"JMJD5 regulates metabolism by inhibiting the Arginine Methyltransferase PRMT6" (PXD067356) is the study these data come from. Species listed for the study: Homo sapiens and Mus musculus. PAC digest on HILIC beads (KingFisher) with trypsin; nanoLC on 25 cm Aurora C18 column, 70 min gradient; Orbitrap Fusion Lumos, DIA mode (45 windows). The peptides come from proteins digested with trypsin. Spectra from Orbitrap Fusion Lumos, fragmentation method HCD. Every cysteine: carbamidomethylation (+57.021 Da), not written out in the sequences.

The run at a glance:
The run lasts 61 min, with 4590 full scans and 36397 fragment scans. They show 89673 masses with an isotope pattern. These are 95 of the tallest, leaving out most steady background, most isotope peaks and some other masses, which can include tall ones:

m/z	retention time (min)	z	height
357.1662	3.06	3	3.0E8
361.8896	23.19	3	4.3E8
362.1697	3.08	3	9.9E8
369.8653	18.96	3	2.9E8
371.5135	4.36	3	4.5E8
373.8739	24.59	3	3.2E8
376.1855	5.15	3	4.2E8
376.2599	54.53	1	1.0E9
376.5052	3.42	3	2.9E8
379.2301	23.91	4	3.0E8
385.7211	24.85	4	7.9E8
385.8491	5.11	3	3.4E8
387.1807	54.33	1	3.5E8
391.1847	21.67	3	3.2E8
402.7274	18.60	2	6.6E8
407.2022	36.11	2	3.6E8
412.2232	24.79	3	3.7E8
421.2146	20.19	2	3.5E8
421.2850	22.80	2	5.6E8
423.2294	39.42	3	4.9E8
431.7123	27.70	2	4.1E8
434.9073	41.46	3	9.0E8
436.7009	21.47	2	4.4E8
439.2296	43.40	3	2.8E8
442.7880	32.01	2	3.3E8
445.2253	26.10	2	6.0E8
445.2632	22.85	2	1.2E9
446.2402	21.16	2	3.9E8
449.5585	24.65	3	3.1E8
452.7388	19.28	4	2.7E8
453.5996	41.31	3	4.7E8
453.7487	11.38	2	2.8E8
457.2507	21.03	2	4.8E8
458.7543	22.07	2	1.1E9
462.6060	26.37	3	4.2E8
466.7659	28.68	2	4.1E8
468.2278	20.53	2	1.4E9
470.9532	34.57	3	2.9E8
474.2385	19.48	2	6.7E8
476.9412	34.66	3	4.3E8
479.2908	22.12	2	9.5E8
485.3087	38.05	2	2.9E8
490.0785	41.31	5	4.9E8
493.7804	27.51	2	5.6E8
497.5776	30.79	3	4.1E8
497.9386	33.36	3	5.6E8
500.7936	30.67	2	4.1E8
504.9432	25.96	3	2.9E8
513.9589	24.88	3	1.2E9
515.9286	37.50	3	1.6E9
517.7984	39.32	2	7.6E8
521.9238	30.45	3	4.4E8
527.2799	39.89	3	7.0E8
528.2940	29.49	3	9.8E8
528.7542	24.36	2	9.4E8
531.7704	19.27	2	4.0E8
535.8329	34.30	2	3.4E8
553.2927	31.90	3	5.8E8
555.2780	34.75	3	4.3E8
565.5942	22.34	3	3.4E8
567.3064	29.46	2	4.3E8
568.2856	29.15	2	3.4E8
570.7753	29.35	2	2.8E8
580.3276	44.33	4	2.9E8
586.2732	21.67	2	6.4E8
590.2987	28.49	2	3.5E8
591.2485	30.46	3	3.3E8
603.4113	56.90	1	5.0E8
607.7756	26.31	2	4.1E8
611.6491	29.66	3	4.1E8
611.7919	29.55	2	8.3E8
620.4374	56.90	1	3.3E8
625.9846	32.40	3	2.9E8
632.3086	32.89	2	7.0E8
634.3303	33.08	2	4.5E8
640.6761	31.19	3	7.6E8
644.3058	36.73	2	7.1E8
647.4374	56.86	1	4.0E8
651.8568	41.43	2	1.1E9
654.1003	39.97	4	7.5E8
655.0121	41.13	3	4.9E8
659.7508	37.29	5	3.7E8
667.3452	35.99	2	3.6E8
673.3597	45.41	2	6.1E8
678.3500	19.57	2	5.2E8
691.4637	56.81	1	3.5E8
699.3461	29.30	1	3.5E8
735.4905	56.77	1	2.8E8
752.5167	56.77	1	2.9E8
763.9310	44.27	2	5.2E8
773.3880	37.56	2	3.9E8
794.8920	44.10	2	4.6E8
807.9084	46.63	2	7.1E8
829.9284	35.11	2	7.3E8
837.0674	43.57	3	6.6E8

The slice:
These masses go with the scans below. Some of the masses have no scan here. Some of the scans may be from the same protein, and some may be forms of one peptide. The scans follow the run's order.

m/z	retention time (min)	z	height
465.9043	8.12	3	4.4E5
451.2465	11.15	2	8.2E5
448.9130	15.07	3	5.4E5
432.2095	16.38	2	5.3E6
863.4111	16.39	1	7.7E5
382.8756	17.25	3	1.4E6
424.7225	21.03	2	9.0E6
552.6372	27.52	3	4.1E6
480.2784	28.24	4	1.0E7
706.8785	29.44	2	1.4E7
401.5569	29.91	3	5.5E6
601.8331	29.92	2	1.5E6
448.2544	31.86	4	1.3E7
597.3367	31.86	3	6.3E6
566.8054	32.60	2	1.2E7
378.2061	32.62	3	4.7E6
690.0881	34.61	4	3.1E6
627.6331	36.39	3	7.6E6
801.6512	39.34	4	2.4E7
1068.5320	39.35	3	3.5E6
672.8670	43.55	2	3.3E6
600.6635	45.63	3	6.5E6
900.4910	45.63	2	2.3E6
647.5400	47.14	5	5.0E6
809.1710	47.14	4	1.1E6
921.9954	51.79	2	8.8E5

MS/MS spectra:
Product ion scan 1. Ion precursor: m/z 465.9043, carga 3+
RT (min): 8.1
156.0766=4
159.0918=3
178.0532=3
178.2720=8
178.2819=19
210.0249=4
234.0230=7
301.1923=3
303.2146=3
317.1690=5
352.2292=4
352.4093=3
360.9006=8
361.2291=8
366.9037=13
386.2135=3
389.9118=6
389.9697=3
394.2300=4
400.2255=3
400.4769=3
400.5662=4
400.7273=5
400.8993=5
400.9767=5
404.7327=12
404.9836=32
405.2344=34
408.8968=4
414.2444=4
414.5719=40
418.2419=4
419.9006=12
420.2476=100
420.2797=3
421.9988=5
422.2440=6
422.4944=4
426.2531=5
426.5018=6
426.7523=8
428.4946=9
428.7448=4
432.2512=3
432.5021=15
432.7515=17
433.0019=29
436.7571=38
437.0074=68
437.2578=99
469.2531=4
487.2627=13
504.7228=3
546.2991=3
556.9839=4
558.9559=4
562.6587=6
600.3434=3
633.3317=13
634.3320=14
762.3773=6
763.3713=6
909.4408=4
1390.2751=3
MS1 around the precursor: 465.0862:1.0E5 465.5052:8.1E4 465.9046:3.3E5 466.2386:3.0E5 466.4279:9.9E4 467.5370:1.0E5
Peptide call: RQTTFESQDRK
Conf.: probable, 90%
From: Nucleolar protein 8 (NOL8, Q76FK4)
Explained peaks: 303.2146 [y2], 418.2419 [y3], 546.2991 [y4], 633.3317 [y5], 317.1690 [y5^2], 762.3773 [y6], 909.4408 [y7], 386.2135 [b3], 487.2627 [b4], 634.3320 [b5], 763.3713 [b6], 400.2255 [y3-H2O], 469.2531 [b4-H2O]

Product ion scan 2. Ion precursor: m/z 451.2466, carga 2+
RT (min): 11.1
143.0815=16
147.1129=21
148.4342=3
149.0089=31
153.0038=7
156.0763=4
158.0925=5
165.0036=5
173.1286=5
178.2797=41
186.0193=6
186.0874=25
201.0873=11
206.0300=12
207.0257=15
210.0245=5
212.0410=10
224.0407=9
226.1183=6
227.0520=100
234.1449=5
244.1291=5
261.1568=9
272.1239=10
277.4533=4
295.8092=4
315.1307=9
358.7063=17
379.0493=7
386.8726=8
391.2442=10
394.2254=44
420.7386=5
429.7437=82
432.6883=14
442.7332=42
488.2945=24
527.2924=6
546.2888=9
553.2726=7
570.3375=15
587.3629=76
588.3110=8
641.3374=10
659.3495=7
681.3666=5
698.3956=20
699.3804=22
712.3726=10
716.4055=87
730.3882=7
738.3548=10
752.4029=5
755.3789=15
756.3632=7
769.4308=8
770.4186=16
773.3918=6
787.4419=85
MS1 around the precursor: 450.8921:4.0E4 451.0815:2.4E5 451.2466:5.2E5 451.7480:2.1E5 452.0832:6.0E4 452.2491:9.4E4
Peptide call: [+43.0058]-AAEVRANK
Conf.: probable, 90%
From: V-type proton ATPase subunit H (ATP6V1H, Q9UI12)
Explained peaks: 147.1129 [y1], 261.1568 [y2], 488.2945 [y4], 587.3629 [y5], 716.4055 [y6], 358.7063 [y6^2], 787.4419 [y7], 394.2254 [y7^2], 186.0874 [b2], 315.1307 [b3], 641.3374 [b6], 755.3789 [b7], 244.1291 [y2-NH3], 570.3375 [y5-NH3], 698.3956 [y6-H2O], 699.3804 [y6-NH3], 769.4308 [y7-H2O], 770.4186 [y7-NH3], 553.2726 [b5-NH3], 738.3548 [b7-NH3], 158.0925 [a2], 442.7332 [parent-NH3^2], 201.0873 [AE internal]

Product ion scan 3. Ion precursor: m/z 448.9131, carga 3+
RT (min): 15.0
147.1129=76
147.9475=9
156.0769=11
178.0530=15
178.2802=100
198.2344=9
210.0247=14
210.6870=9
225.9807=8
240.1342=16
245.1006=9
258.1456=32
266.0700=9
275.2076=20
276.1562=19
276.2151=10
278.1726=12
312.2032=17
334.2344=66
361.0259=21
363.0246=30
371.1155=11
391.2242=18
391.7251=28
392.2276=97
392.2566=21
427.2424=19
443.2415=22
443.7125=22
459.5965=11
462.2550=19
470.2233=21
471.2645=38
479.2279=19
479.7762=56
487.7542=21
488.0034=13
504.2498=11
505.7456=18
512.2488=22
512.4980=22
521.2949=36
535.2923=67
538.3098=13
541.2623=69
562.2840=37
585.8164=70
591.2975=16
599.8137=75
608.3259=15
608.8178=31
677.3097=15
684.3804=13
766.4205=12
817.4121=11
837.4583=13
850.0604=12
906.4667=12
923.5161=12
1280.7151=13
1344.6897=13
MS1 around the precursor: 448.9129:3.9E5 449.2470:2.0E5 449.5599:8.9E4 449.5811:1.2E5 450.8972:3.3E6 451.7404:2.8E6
Peptide call: LRRELDASQEK
Conf.: confident, 99%
From: Neuron navigator 2 (NAV2, Q8IVL1)
Explained peaks: 147.1129 [y1], 276.1562 [y2], 562.2840 [y5], 677.3097 [y6], 278.1726 [b4^2], 392.2276 [b6^2], 471.2645 [b8^2], 535.2923 [b9^2], 599.8137 [b10^2], 258.1456 [y2-H2O], 538.3098 [b4-NH3], 766.4205 [b6-NH3], 837.4583 [b7-NH3], 923.5161 [b8-H2O], 462.2550 [b8-H2O^2], 591.2975 [b10-NH3^2], 443.2415 [parent-NH3^3]

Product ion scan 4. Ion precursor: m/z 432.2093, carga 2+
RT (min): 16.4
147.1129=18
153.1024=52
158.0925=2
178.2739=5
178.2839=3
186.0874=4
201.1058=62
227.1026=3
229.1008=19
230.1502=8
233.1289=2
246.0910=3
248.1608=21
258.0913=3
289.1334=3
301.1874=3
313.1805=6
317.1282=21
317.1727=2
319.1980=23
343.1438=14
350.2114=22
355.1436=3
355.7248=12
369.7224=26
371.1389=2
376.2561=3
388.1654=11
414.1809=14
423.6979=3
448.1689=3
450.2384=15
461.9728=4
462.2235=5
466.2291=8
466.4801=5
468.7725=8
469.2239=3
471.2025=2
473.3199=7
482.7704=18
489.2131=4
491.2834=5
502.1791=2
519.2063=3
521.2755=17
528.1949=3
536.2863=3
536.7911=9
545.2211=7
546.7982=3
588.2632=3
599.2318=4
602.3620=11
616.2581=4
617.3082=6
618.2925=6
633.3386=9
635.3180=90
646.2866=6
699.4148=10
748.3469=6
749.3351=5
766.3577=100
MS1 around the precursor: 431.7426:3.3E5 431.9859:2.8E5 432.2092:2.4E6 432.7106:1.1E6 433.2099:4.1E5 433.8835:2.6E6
Peptide call: PMNAMATK
Conf.: confident, 99%
From: Rab11 family-interacting protein 1 (RAB11FIP1, Q6WKZ4)
Explained peaks: 147.1129 [y1], 248.1608 [y2], 319.1980 [y3], 450.2384 [y4], 521.2755 [y5], 635.3180 [y6], 766.3577 [y7], 229.1008 [b2], 343.1438 [b3], 414.1809 [b4], 545.2211 [b5], 616.2581 [b6], 230.1502 [y2-H2O], 301.1874 [y3-H2O], 617.3082 [y6-H2O], 618.2925 [y6-NH3], 748.3469 [y7-H2O], 749.3351 [y7-NH3], 528.1949 [b5-NH3], 599.2318 [b6-NH3], 201.1058 [a2], 588.2632 [a6], 423.6979 [parent-NH3^2], 158.0925 [NA-CO internal], 186.0874 [NA internal], 246.0910 [MN internal], 317.1282 [MNA internal], 388.1654 [NAMA internal], 448.1689 [MNAM internal]

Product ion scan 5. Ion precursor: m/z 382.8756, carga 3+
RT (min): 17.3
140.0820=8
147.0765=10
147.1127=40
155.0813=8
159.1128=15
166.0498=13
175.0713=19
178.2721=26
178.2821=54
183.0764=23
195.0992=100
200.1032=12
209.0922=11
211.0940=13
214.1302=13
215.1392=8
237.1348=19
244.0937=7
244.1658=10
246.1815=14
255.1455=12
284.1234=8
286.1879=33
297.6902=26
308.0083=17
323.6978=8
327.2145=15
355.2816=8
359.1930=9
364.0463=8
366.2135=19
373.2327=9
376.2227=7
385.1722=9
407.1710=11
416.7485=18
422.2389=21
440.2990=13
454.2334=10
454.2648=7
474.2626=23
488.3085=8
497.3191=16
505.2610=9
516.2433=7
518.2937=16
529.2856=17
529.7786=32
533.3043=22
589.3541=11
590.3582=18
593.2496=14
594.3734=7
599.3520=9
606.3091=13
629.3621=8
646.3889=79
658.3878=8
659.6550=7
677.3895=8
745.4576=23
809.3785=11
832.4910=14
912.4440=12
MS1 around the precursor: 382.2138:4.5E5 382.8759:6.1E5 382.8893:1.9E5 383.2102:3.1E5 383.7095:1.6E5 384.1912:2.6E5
Peptide call: AQDSVLRTEK
Conf.: confident, 99%
From: Structural maintenance of chromosomes protein 4 (SMC4, Q9NTJ3)
Explained peaks: 147.1127 [y1], 533.3043 [y4], 646.3889 [y5], 323.6978 [y5^2], 745.4576 [y6], 373.2327 [y6^2], 832.4910 [y7], 416.7485 [y7^2], 474.2626 [y8^2], 200.1032 [b2], 359.1930 [y3-H2O], 629.3621 [y5-NH3], 529.2856 [y9-H2O^2], 529.7786 [y9-NH3^2], 183.0764 [b2-NH3]

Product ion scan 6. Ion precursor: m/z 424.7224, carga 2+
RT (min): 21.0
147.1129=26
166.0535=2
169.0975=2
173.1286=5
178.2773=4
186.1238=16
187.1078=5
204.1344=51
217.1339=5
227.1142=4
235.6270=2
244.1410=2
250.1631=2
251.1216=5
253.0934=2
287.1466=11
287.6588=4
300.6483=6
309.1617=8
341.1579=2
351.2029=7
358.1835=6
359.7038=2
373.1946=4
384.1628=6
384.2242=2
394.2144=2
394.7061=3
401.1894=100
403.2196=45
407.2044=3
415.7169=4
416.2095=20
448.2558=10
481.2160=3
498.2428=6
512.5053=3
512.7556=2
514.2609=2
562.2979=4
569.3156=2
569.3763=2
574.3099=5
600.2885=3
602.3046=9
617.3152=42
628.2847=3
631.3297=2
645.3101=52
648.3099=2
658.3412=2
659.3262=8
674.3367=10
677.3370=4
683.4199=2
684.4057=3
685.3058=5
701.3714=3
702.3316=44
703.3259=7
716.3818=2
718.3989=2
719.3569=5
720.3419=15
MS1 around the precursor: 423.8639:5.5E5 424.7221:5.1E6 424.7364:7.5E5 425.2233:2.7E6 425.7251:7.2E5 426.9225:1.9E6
Peptide call: [+43.0058]-SRNPFGK
Conf.: probable, 90%
From: Rab11 family-interacting protein 1 (RAB11FIP1, Q6WKZ4)
Explained peaks: 147.1129 [y1], 204.1344 [y2], 351.2029 [y3], 448.2558 [y4], 562.2979 [y5], 718.3989 [y6], 359.7038 [y6^2], 287.1466 [b2], 401.1894 [b3], 498.2428 [b4], 645.3101 [b5], 702.3316 [b6], 186.1238 [y2-H2O], 187.1078 [y2-NH3], 701.3714 [y6-NH3], 384.1628 [b3-NH3], 481.2160 [b4-NH3], 628.2847 [b5-NH3], 685.3058 [b6-NH3], 373.1946 [a3], 617.3152 [a5], 674.3367 [a6], 415.7169 [parent-H2O^2], 416.2095 [parent-NH3^2]

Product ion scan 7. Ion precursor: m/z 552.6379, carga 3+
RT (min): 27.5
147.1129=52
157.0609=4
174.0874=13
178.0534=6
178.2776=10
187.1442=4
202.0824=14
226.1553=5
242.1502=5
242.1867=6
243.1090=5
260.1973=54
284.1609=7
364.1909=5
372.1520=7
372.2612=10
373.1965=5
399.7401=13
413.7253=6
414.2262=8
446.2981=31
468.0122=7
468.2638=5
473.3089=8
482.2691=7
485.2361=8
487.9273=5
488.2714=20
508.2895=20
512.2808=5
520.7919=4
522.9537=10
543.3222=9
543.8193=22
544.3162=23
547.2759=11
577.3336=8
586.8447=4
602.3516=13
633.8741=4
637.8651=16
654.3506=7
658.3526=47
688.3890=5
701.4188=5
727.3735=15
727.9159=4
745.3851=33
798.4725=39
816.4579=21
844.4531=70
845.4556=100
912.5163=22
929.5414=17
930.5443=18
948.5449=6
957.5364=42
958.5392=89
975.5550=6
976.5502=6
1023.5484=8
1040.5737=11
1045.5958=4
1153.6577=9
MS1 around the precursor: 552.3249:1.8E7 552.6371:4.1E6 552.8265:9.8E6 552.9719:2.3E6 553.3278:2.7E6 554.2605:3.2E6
Peptide call: NSSTIIQNPVETPKK
Conf.: confident, 99%
From: Coilin (COIL, P38432)
Explained peaks: 147.1129 [y1], 372.2612 [y3], 473.3089 [y4], 602.3516 [y5], 701.4188 [y6], 798.4725 [y7], 399.7401 [y7^2], 912.5163 [y8], 1040.5737 [y9], 520.7919 [y9^2], 1153.6577 [y10], 577.3336 [y10^2], 633.8741 [y11^2], 727.9159 [y13^2], 202.0824 [b2], 1023.5484 [y9-NH3], 512.2808 [y9-NH3^2], 372.1520 [b4-H2O], 485.2361 [b5-H2O], 174.0874 [a2]
Further peaks fit a co-eluting peptide: RLSSVDSVLK/2 at m/z 552.32, with 260.1973 [y2], 446.2981 [y4], 543.3222 [b5], 658.3526 [b6], 745.3851 [b7], 844.4531 [b8], 957.5364 [b9]

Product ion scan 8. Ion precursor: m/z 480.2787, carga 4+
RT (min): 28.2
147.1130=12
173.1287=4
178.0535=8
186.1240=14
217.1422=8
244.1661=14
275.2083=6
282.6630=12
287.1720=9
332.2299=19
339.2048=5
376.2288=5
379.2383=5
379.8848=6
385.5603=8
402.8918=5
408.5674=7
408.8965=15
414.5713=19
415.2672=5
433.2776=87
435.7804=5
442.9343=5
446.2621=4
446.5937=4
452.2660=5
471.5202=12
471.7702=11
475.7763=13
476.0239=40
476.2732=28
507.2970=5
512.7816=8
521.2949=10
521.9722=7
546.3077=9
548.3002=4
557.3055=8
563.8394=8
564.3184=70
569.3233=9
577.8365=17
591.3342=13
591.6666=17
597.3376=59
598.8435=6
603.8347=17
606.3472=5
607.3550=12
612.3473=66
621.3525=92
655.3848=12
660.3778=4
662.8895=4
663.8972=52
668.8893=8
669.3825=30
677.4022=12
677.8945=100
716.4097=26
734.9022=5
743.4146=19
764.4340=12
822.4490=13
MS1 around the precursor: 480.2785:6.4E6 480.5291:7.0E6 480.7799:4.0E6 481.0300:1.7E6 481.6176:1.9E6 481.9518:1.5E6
Peptide call: KPESRRSSLLSLMTGKK
Conf.: confident, 99%
From: Rab11 family-interacting protein 1 (RAB11FIP1, Q6WKZ4)
Explained peaks: 147.1130 [y1], 275.2083 [y2], 332.2299 [y3], 433.2776 [y4], 217.1422 [y4^2], 564.3184 [y5], 282.6630 [y5^2], 677.4022 [y6], 339.2048 [y6^2], 764.4340 [y7], 521.9722 [y14^3], 597.3376 [y16^3], 521.2949 [b9^2], 577.8365 [b10^2], 385.5603 [b10^3], 621.3525 [b11^2], 414.5713 [b11^3], 677.8945 [b12^2], 452.2660 [b12^3], 743.4146 [b13^2], 822.4490 [b15^2], 591.3342 [b16^3], 415.2672 [y4-H2O], 546.3077 [y5-H2O], 660.3778 [y6-NH3], 512.7816 [b9-NH3^2], 569.3233 [b10-NH3^2], 612.3473 [b11-H2O^2], 668.8893 [b12-H2O^2], 669.3825 [b12-NH3^2], 734.9022 [b13-NH3^2], 475.7763 [parent-H2O^4], 476.0239 [parent-NH3^4], 186.1240 [GK internal], 287.1720 [TGK internal], 476.2732 [parent-NH3^4 iso1], 591.6666 [b16^3 iso1]

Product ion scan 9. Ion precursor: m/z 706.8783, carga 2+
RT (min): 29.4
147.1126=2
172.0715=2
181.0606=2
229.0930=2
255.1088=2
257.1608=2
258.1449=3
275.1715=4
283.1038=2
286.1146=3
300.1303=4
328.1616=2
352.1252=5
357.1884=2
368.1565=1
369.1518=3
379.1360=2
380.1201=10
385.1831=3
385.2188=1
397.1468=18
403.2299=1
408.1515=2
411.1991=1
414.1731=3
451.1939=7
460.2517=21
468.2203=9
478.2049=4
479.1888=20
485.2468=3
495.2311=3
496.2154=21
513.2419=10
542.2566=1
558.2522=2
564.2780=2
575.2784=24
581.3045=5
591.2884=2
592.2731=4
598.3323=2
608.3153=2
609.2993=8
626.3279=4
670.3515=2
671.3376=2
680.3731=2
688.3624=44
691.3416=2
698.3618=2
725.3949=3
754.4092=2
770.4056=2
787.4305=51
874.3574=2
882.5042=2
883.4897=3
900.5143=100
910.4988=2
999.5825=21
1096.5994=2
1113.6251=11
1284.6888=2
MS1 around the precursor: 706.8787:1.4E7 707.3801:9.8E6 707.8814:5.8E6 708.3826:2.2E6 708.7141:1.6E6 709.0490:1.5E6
Peptide call: GAGNNVLVIDGQQK
Conf.: confident, 99%
From: Zinc finger MYM-type protein 2 (ZMYM2, Q9UBW7)
Explained peaks: 147.1126 [y1], 275.1715 [y2], 403.2299 [y3], 460.2517 [y4], 575.2784 [y5], 688.3624 [y6], 787.4305 [y7], 900.5143 [y8], 999.5825 [y9], 1113.6251 [y10], 1284.6888 [y12], 300.1303 [b4], 414.1731 [b5], 513.2419 [b6], 626.3279 [b7], 725.3949 [b8], 257.1608 [y2-H2O], 258.1449 [y2-NH3], 385.2188 [y3-H2O], 558.2522 [y5-NH3], 670.3515 [y6-H2O], 671.3376 [y6-NH3], 770.4056 [y7-NH3], 882.5042 [y8-H2O], 883.4897 [y8-NH3], 1096.5994 [y10-NH3], 283.1038 [b4-NH3], 397.1468 [b5-NH3], 495.2311 [b6-H2O], 496.2154 [b6-NH3], 608.3153 [b7-H2O], 609.2993 [b7-NH3], 485.2468 [a6], 598.3323 [a7], 698.3618 [parent-NH3^2], 172.0715 [GN internal], 229.0930 [NN internal], 286.1146 [GNN internal], 328.1616 [NNV internal], 385.1831 [GNNV internal]

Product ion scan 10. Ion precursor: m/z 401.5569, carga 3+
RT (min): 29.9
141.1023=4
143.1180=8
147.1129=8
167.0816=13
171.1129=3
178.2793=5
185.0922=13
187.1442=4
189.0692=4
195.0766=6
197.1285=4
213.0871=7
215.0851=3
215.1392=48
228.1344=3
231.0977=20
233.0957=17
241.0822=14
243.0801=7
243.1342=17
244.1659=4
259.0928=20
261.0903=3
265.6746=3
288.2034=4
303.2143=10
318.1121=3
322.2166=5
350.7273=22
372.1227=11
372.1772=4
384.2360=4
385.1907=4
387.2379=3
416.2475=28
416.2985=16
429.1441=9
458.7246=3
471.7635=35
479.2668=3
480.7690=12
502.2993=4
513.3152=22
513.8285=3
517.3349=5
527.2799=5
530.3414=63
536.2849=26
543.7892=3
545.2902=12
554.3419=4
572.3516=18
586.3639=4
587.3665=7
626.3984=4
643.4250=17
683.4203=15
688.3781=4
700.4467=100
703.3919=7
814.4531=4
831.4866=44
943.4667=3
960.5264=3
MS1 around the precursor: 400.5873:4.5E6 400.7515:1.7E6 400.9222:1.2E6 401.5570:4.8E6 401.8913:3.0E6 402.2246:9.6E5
Peptide call: LEEMGLNLRK
Conf.: confident, 99%
From: Rab11 family-interacting protein 1 (RAB11FIP1, Q6WKZ4)
Explained peaks: 147.1129 [y1], 303.2143 [y2], 416.2985 [y3], 530.3414 [y4], 265.6746 [y4^2], 643.4250 [y5], 322.2166 [y5^2], 700.4467 [y6], 350.7273 [y6^2], 831.4866 [y7], 416.2475 [y7^2], 960.5264 [y8], 480.7690 [y8^2], 545.2902 [y9^2], 243.1342 [b2], 372.1772 [b3], 513.3152 [y4-NH3], 626.3984 [y5-NH3], 683.4203 [y6-NH3], 471.7635 [y8-H2O^2], 536.2849 [y9-H2O^2], 215.1392 [a2], 143.1180 [GL-CO internal], 171.1129 [GL internal], 189.0692 [MG internal], 228.1344 [LN internal], 231.0977 [EE-CO internal], 233.0957 [EM-CO internal], 241.0822 [EE-H2O internal], 243.0801 [EM-H2O internal], 259.0928 [EE internal], 261.0903 [EM internal], 318.1121 [EMG internal], 384.2360 [NLR internal]

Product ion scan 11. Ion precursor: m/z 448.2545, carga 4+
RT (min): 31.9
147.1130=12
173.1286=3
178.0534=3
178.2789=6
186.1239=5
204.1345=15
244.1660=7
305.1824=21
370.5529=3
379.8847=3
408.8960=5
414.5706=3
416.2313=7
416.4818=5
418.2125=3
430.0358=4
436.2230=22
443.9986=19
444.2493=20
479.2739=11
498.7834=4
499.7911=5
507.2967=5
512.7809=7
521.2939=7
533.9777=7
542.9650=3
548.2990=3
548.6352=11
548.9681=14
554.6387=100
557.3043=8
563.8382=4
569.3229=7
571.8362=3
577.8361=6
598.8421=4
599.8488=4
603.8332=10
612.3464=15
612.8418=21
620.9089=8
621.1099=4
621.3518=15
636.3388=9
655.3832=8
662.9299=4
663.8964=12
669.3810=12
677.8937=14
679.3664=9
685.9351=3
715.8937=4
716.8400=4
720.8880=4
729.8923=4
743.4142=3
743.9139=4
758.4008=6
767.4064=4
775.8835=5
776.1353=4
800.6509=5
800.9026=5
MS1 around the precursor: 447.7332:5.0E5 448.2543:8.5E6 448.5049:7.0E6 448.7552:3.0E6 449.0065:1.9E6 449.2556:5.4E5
Against scan 8, this peptide measures about 128.10 Da lighter. Recurring here: scan 8's b9^2, b10^2, b11^2, b11^3, b12^2, b13^2 and y1. Moved by the same mass, divided by the ion's charge: scan 8's b16^3 to 548.6352 (b15^3 here), y3 to 204.1345 (y2 here), y4 to 305.1824 (y3 here), y5 to 436.2230 (y4 here), y7 to 636.3388 (y6 here).
Peptide call: KPESRRSSLLSLMTGK
Conf.: confident, 99%
From: Rab11 family-interacting protein 1 (RAB11FIP1, Q6WKZ4)
Explained peaks: 147.1130 [y1], 204.1345 [y2], 305.1824 [y3], 436.2230 [y4], 636.3388 [y6], 479.2739 [y13^3], 554.6387 [y15^3], 416.2313 [y15^4], 521.2939 [b9^2], 577.8361 [b10^2], 621.3518 [b11^2], 414.5706 [b11^3], 677.8937 [b12^2], 743.4142 [b13^2], 548.6352 [b15^3], 186.1239 [y2-H2O], 418.2125 [y4-H2O], 512.7809 [b9-NH3^2], 569.3229 [b10-NH3^2], 612.3464 [b11-H2O^2], 612.8418 [b11-NH3^2], 669.3810 [b12-NH3^2], 443.9986 [parent-NH3^4], 416.4818 [y15^4 iso1], 444.2493 [parent-NH3^4 iso1], 548.9681 [b15^3 iso1], 743.9139 [b13^2 iso1]

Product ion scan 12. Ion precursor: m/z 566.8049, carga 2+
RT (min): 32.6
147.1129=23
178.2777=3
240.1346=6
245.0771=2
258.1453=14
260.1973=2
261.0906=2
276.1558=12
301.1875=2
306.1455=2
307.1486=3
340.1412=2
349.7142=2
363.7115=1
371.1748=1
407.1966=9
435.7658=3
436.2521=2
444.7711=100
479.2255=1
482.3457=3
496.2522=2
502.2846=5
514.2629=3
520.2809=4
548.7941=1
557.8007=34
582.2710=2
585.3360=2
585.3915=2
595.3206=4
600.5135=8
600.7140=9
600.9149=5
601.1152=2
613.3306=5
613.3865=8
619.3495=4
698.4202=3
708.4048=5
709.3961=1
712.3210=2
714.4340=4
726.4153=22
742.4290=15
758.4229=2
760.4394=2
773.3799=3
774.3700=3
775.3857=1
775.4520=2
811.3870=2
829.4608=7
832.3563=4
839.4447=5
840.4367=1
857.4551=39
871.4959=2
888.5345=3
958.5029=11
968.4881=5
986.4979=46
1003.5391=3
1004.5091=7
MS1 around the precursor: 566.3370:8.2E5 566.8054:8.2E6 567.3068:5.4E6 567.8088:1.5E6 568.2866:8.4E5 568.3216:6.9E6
Peptide call: EDLRVLMEK
Conf.: confident, 99%
From: Protein S100-A10 (S100A10, P60903)
Explained peaks: 147.1129 [y1], 276.1558 [y2], 407.1966 [y3], 520.2809 [y4], 619.3495 [y5], 775.4520 [y6], 888.5345 [y7], 444.7711 [y7^2], 502.2846 [y8^2], 245.0771 [b2], 514.2629 [b4], 613.3306 [b5], 726.4153 [b6], 363.7115 [b6^2], 857.4551 [b7], 986.4979 [b8], 258.1453 [y2-H2O], 758.4229 [y6-NH3], 435.7658 [y7-H2O^2], 496.2522 [b4-H2O], 595.3206 [b5-H2O], 708.4048 [b6-H2O], 709.3961 [b6-NH3], 839.4447 [b7-H2O], 840.4367 [b7-NH3], 968.4881 [b8-H2O], 585.3360 [a5], 698.4202 [a6], 829.4608 [a7], 958.5029 [a8], 557.8007 [parent-H2O^2], 261.0906 [ME internal], 482.3457 [LRVL internal]

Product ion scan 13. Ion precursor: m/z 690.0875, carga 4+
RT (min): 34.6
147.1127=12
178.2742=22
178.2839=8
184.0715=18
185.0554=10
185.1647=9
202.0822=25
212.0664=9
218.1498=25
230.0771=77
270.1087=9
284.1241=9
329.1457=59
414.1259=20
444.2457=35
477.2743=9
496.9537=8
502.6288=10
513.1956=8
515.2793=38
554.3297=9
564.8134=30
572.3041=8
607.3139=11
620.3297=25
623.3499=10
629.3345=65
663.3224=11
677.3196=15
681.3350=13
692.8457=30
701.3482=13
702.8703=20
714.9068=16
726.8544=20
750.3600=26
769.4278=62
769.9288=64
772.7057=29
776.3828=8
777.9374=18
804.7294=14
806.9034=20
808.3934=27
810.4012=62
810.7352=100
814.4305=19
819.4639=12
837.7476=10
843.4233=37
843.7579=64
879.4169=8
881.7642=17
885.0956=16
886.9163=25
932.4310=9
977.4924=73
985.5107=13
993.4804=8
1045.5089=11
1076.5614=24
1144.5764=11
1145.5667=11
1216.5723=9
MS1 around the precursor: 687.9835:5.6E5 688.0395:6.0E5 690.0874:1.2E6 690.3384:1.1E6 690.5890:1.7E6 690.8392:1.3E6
Peptide call: NDVLSRSNVCIN[+0.9840]GNHVYLEQPEAK
Conf.: confident, 98%
From: Rab11 family-interacting protein 1 (RAB11FIP1, Q6WKZ4)
Explained peaks: 147.1127 [y1], 218.1498 [y2], 444.2457 [y4], 572.3041 [y5], 701.3482 [y6], 814.4305 [y7], 977.4924 [y8], 1076.5614 [y9], 607.3139 [y10^2], 692.8457 [y12^2], 750.3600 [y13^2], 806.9034 [y14^2], 886.9163 [y15^2], 993.4804 [y17^2], 772.7057 [y20^3], 810.4012 [y21^3], 843.4233 [y22^3], 881.7642 [y23^3], 230.0771 [b2], 329.1457 [b3], 985.5107 [b9], 212.0664 [b2-H2O], 202.0822 [a2], 810.7352 [y21^3 iso1], 843.7579 [y22^3 iso1]

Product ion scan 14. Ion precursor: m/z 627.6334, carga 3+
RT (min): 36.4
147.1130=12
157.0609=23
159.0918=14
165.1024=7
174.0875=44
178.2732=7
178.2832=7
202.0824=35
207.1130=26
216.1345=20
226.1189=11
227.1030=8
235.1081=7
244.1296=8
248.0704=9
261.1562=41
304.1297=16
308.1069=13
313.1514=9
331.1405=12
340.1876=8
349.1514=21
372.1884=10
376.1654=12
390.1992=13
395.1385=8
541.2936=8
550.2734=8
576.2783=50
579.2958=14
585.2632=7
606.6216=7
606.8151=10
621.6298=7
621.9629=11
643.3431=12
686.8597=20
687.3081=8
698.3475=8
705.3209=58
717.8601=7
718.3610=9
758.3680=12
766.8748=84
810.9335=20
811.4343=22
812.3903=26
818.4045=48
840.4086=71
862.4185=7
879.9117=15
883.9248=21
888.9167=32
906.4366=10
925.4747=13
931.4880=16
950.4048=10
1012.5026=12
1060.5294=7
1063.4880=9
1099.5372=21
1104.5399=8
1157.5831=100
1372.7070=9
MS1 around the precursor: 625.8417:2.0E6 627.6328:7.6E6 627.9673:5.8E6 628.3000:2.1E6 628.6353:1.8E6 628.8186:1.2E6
Peptide call: NSFCSKPEILEWENK
Conf.: confident, 99%
From: Zinc finger MYM-type protein 2 (ZMYM2, Q9UBW7)
Explained peaks: 147.1130 [y1], 261.1562 [y2], 390.1992 [y3], 576.2783 [y4], 705.3209 [y5], 818.4045 [y6], 931.4880 [y7], 1060.5294 [y8], 1157.5831 [y9], 579.2958 [y9^2], 643.3431 [y10^2], 1372.7070 [y11], 686.8597 [y11^2], 766.8748 [y12^2], 840.4086 [y13^2], 883.9248 [y14^2], 202.0824 [b2], 349.1514 [b3], 950.4048 [b8], 1063.4880 [b9], 244.1296 [y2-NH3], 372.1884 [y3-H2O], 687.3081 [y5-H2O], 758.3680 [y12-NH3^2], 331.1405 [b3-H2O], 174.0875 [a2], 621.6298 [parent-H2O^3], 621.9629 [parent-NH3^3], 207.1130 [SF-CO internal], 216.1345 [SK internal], 227.1030 [PE internal], 235.1081 [SF internal], 248.0704 [CS internal], 308.1069 [FC internal], 340.1876 [PEI internal], 376.1654 [CSK internal], 395.1385 [SFC internal], 159.0918 [Imm-W]

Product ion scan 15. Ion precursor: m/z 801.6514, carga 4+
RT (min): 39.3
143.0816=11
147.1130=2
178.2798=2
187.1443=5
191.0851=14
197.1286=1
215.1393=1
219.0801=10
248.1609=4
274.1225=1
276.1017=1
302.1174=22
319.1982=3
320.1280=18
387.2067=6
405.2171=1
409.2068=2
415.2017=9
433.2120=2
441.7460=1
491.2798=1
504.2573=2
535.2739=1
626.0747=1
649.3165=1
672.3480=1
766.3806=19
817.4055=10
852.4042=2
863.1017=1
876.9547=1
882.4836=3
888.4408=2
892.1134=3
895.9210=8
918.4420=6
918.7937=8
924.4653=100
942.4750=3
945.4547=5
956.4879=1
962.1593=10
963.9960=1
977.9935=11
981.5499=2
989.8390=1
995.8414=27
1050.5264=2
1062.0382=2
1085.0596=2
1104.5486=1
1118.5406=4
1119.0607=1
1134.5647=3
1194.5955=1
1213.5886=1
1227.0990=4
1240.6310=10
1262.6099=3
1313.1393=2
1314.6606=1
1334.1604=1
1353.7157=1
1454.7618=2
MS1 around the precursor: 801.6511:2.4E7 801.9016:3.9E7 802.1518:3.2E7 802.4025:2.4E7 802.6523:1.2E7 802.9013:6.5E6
Peptide call: SMTLPSYRPAPLVSGDLRENMAPANSEATK
Conf.: confident, 99%
From: Rab11 family-interacting protein 1 (RAB11FIP1, Q6WKZ4)
Explained peaks: 147.1130 [y1], 248.1609 [y2], 319.1982 [y3], 535.2739 [y5], 649.3165 [y6], 817.4055 [y8], 409.2068 [y8^2], 888.4408 [y9], 766.3806 [y14^2], 852.4042 [y16^2], 895.9210 [y17^2], 945.4547 [y18^2], 1050.5264 [y20^2], 1134.5647 [y22^2], 863.1017 [y24^3], 892.1134 [y25^3], 924.4653 [y26^3], 962.1593 [y27^3], 995.8414 [y28^3], 219.0801 [b2], 320.1280 [b3], 433.2120 [b4], 1104.5486 [b10], 302.1174 [b3-H2O], 415.2017 [b4-H2O], 918.4420 [b8-H2O], 191.0851 [a2], 405.2171 [a4], 187.1443 [TL-CO internal], 197.1286 [TL-H2O internal], 215.1393 [TL internal], 504.2573 [PSYR internal], 672.3480 [PSYRPA internal]

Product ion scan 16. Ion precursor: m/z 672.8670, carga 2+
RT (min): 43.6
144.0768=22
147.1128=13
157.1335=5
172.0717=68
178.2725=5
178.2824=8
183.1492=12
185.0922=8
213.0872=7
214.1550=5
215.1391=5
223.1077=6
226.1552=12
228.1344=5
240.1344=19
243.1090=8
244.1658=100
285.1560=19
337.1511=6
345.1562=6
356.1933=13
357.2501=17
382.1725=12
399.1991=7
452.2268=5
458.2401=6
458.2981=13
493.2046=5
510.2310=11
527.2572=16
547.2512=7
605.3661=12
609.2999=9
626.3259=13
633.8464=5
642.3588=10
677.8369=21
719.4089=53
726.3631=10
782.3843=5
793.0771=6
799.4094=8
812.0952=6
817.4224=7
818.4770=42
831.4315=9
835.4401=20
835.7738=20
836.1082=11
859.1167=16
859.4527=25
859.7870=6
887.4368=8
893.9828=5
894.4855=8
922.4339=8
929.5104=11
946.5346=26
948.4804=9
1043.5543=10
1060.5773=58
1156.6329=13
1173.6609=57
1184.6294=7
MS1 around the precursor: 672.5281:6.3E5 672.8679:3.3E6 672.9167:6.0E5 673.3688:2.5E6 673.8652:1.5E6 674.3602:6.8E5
Peptide call: [+43.0058]-QLNQVNFTLPK
Conf.: probable, 90%
From: Rab11 family-interacting protein 1 (RAB11FIP1, Q6WKZ4)
Explained peaks: 147.1128 [y1], 244.1658 [y2], 357.2501 [y3], 458.2981 [y4], 605.3661 [y5], 719.4089 [y6], 818.4770 [y7], 946.5346 [y8], 1060.5773 [y9], 1173.6609 [y10], 172.0717 [b1], 285.1560 [b2], 399.1991 [b3], 527.2572 [b4], 626.3259 [b5], 887.4368 [b7], 226.1552 [y2-H2O], 929.5104 [y8-NH3], 1043.5543 [y9-NH3], 1156.6329 [y10-NH3], 382.1725 [b3-NH3], 510.2310 [b4-NH3], 609.2999 [b5-NH3], 144.0768 [a1], 215.1391 [TL internal], 228.1344 [LN internal], 243.1090 [NQ internal], 356.1933 [LNQ internal]

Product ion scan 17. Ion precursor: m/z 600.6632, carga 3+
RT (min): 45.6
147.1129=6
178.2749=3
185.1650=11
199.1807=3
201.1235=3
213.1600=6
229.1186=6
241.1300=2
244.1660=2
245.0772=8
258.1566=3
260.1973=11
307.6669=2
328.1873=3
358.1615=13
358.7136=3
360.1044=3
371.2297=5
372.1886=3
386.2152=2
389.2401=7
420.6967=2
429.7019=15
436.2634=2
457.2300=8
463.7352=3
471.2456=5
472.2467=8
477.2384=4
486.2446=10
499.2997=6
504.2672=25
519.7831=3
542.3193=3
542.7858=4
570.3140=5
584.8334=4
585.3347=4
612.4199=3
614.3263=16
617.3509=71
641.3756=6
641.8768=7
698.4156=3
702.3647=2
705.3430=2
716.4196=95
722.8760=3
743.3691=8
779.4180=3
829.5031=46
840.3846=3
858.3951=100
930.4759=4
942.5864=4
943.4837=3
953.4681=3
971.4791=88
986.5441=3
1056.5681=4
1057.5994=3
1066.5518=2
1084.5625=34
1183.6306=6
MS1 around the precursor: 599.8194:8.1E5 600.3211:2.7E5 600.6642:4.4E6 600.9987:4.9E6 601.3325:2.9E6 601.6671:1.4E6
Peptide call: TRQLDEDLLVLDELK
Conf.: confident, 99%
From: Zinc finger MYM-type protein 2 (ZMYM2, Q9UBW7)
Explained peaks: 147.1129 [y1], 260.1973 [y2], 389.2401 [y3], 504.2672 [y4], 617.3509 [y5], 716.4196 [y6], 358.7136 [y6^2], 829.5031 [y7], 942.5864 [y8], 258.1566 [b2], 386.2152 [b3], 499.2997 [b4], 614.3263 [b5], 307.6669 [b5^2], 743.3691 [b6], 372.1886 [b6^2], 858.3951 [b7], 429.7019 [b7^2], 971.4791 [b8], 486.2446 [b8^2], 1084.5625 [b9], 542.7858 [b9^2], 1183.6306 [b10], 371.2297 [y3-H2O], 698.4156 [y6-H2O], 584.8334 [y10-H2O^2], 241.1300 [b2-NH3], 840.3846 [b7-H2O], 420.6967 [b7-H2O^2], 953.4681 [b8-H2O], 477.2384 [b8-H2O^2], 1066.5518 [b9-H2O], 943.4837 [a8], 1056.5681 [a9], 185.1650 [LV-CO internal], 201.1235 [LD-CO internal], 213.1600 [LV internal], 229.1186 [LD internal], 245.0772 [DE internal], 328.1873 [VLD internal], 358.1615 [LDE internal], 360.1044 [DED internal], 457.2300 [VLDE internal], 471.2456 [EDLL internal], 585.3347 [y10-H2O^2 iso1]

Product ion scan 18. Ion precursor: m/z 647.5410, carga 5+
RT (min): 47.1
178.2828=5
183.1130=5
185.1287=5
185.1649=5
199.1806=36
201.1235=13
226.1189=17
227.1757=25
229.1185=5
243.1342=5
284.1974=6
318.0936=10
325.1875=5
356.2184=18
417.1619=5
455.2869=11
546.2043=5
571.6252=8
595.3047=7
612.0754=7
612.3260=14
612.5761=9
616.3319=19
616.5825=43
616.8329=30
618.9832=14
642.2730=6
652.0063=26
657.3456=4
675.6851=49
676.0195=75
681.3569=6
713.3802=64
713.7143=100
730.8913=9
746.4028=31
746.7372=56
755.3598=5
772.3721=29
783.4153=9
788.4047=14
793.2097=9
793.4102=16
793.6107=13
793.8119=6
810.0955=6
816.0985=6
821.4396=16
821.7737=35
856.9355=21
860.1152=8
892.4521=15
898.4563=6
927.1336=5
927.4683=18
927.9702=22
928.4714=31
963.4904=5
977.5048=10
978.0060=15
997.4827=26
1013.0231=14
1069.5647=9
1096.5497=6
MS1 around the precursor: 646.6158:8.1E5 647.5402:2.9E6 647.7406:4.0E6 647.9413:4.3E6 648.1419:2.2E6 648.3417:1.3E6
Peptide call: LLEVSDDPQVLAVAAHDVGEYVRHYPRGK
Conf.: confident, 99%
From: V-type proton ATPase subunit H (ATP6V1H, Q9UI12)
Explained peaks: 681.3569 [y11^2], 730.8913 [y12^2], 788.4047 [y13^2], 856.9355 [y14^2], 571.6252 [y14^3], 892.4521 [y15^2], 595.3047 [y15^3], 927.9702 [y16^2], 618.9832 [y16^3], 977.5048 [y17^2], 652.0063 [y17^3], 1013.0231 [y18^2], 675.6851 [y18^3], 1069.5647 [y19^2], 713.3802 [y19^3], 746.4028 [y20^3], 821.4396 [y22^3], 927.1336 [y25^3], 227.1757 [b2], 356.2184 [b3], 455.2869 [b4], 657.3456 [b6], 772.3721 [b7], 997.4827 [b9], 1096.5497 [b10], 928.4714 [b18-NH3^2], 199.1806 [a2], 185.1287 [LA internal], 201.1235 [EV-CO internal], 226.1189 [PQ internal], 229.1185 [EV internal], 243.1342 [LE internal], 284.1974 [VLA internal], 318.0936 [SDD internal], 325.1875 [PQV internal], 417.1619 [VSDD internal], 676.0195 [y18^3 iso1], 713.7143 [y19^3 iso1], 746.7372 [y20^3 iso1], 821.7737 [y22^3 iso1], 978.0060 [y17^2 iso1]

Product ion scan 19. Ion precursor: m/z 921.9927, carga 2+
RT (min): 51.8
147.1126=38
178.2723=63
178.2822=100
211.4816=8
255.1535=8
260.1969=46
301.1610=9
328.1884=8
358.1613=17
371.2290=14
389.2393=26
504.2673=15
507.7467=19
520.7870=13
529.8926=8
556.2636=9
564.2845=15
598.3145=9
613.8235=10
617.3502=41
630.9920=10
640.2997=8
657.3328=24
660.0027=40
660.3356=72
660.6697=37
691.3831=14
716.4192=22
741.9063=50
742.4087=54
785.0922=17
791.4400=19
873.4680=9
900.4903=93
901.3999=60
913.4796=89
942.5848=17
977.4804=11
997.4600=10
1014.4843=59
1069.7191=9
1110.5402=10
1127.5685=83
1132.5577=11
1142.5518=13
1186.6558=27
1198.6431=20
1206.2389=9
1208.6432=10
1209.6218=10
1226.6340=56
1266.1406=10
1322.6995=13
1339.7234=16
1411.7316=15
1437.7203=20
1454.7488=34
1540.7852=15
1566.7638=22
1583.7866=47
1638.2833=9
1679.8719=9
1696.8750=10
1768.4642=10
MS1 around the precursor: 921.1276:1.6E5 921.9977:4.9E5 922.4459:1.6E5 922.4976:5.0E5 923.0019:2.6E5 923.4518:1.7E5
Peptide call: [+43.0058]-TRQLDEDLLVLDELK
Conf.: possible, 40%
From: Zinc finger MYM-type protein 2 (ZMYM2, Q9UBW7), if the peptide is right
Explained peaks: 147.1126 [y1], 260.1969 [y2], 389.2393 [y3], 504.2673 [y4], 617.3502 [y5], 716.4192 [y6], 942.5848 [y8], 1186.6558 [y10], 301.1610 [b2], 657.3328 [b5], 901.3999 [b7], 1014.4843 [b8], 507.7467 [b8^2], 1127.5685 [b9], 564.2845 [b9^2], 1226.6340 [b10], 613.8235 [b10^2], 1339.7234 [b11], 1454.7488 [b12], 1583.7866 [b13], 1696.8750 [b14], 371.2290 [y3-H2O], 640.2997 [b5-NH3], 997.4600 [b8-NH3], 1110.5402 [b9-NH3], 1322.6995 [b11-NH3], 1437.7203 [b12-NH3], 1566.7638 [b13-NH3], 1198.6431 [a10], 913.4796 [parent-NH3^2], 328.1884 [VLD internal], 358.1613 [LDE internal]

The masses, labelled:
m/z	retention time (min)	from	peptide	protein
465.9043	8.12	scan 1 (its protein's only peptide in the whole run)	RQTTFESQDRK	NOL8 (rests on one peptide)
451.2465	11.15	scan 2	[+43.0058]-AAEVRANK	ATP6V1H
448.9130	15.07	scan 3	LRRELDASQEK	NAV2
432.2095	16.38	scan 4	PMNAMATK	RAB11FIP1
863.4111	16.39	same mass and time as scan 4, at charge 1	PMNAMATK	RAB11FIP1
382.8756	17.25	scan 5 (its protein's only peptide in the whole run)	AQDSVLRTEK	SMC4 (rests on one peptide)
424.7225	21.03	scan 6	[+43.0058]-SRNPFGK	RAB11FIP1
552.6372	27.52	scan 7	NSSTIIQNPVETPKK	COIL
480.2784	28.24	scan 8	KPESRRSSLLSLMTGKK	RAB11FIP1
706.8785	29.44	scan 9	GAGNNVLVIDGQQK	ZMYM2
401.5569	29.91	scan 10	LEEMGLNLRK	RAB11FIP1
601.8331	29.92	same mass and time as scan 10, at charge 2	LEEMGLNLRK	RAB11FIP1
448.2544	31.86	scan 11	KPESRRSSLLSLMTGK	RAB11FIP1
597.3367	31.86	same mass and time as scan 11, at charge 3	KPESRRSSLLSLMTGK	RAB11FIP1
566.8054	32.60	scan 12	EDLRVLMEK	S100A10
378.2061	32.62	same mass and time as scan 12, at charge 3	EDLRVLMEK	S100A10
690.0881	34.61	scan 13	NDVLSRSNVCIN[+0.9840]GNHVYLEQPEAK	RAB11FIP1
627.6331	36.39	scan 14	NSFCSKPEILEWENK	ZMYM2
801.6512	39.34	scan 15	SMTLPSYRPAPLVSGDLRENMAPANSEATK	RAB11FIP1
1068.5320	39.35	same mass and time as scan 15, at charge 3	SMTLPSYRPAPLVSGDLRENMAPANSEATK	RAB11FIP1
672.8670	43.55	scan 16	[+43.0058]-QLNQVNFTLPK	RAB11FIP1
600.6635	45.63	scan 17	TRQLDEDLLVLDELK	ZMYM2
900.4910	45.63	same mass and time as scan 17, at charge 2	TRQLDEDLLVLDELK	ZMYM2
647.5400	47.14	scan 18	LLEVSDDPQVLAVAAHDVGEYVRHYPRGK	ATP6V1H
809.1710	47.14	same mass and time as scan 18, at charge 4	LLEVSDDPQVLAVAAHDVGEYVRHYPRGK	ATP6V1H
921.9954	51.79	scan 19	[+43.0058]-TRQLDEDLLVLDELK (only a guess)	ZMYM2, if the peptide is right

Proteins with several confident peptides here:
- Scans 2 and 18: 2 peptides of V-type proton ATPase subunit H (ATP6V1H, Q9UI12). These scans cover residues 23-30 and 397-425 of its 483 residues.
- Scans 4, 6, 8, 10, 11, 13, 15 and 16: 8 peptides of Rab11 family-interacting protein 1 (RAB11FIP1, Q6WKZ4). These scans cover residues 166-172, 285-295, 309-332, 392-421, 428-444, 791-800 and 1181-1188 of its 1283 residues.
- Scans 9, 14 and 17: 3 peptides of Zinc finger MYM-type protein 2 (ZMYM2, Q9UBW7). These scans cover residues 478-491, 644-658 and 1085-1099 of its 1377 residues. Scan 19 may belong here too.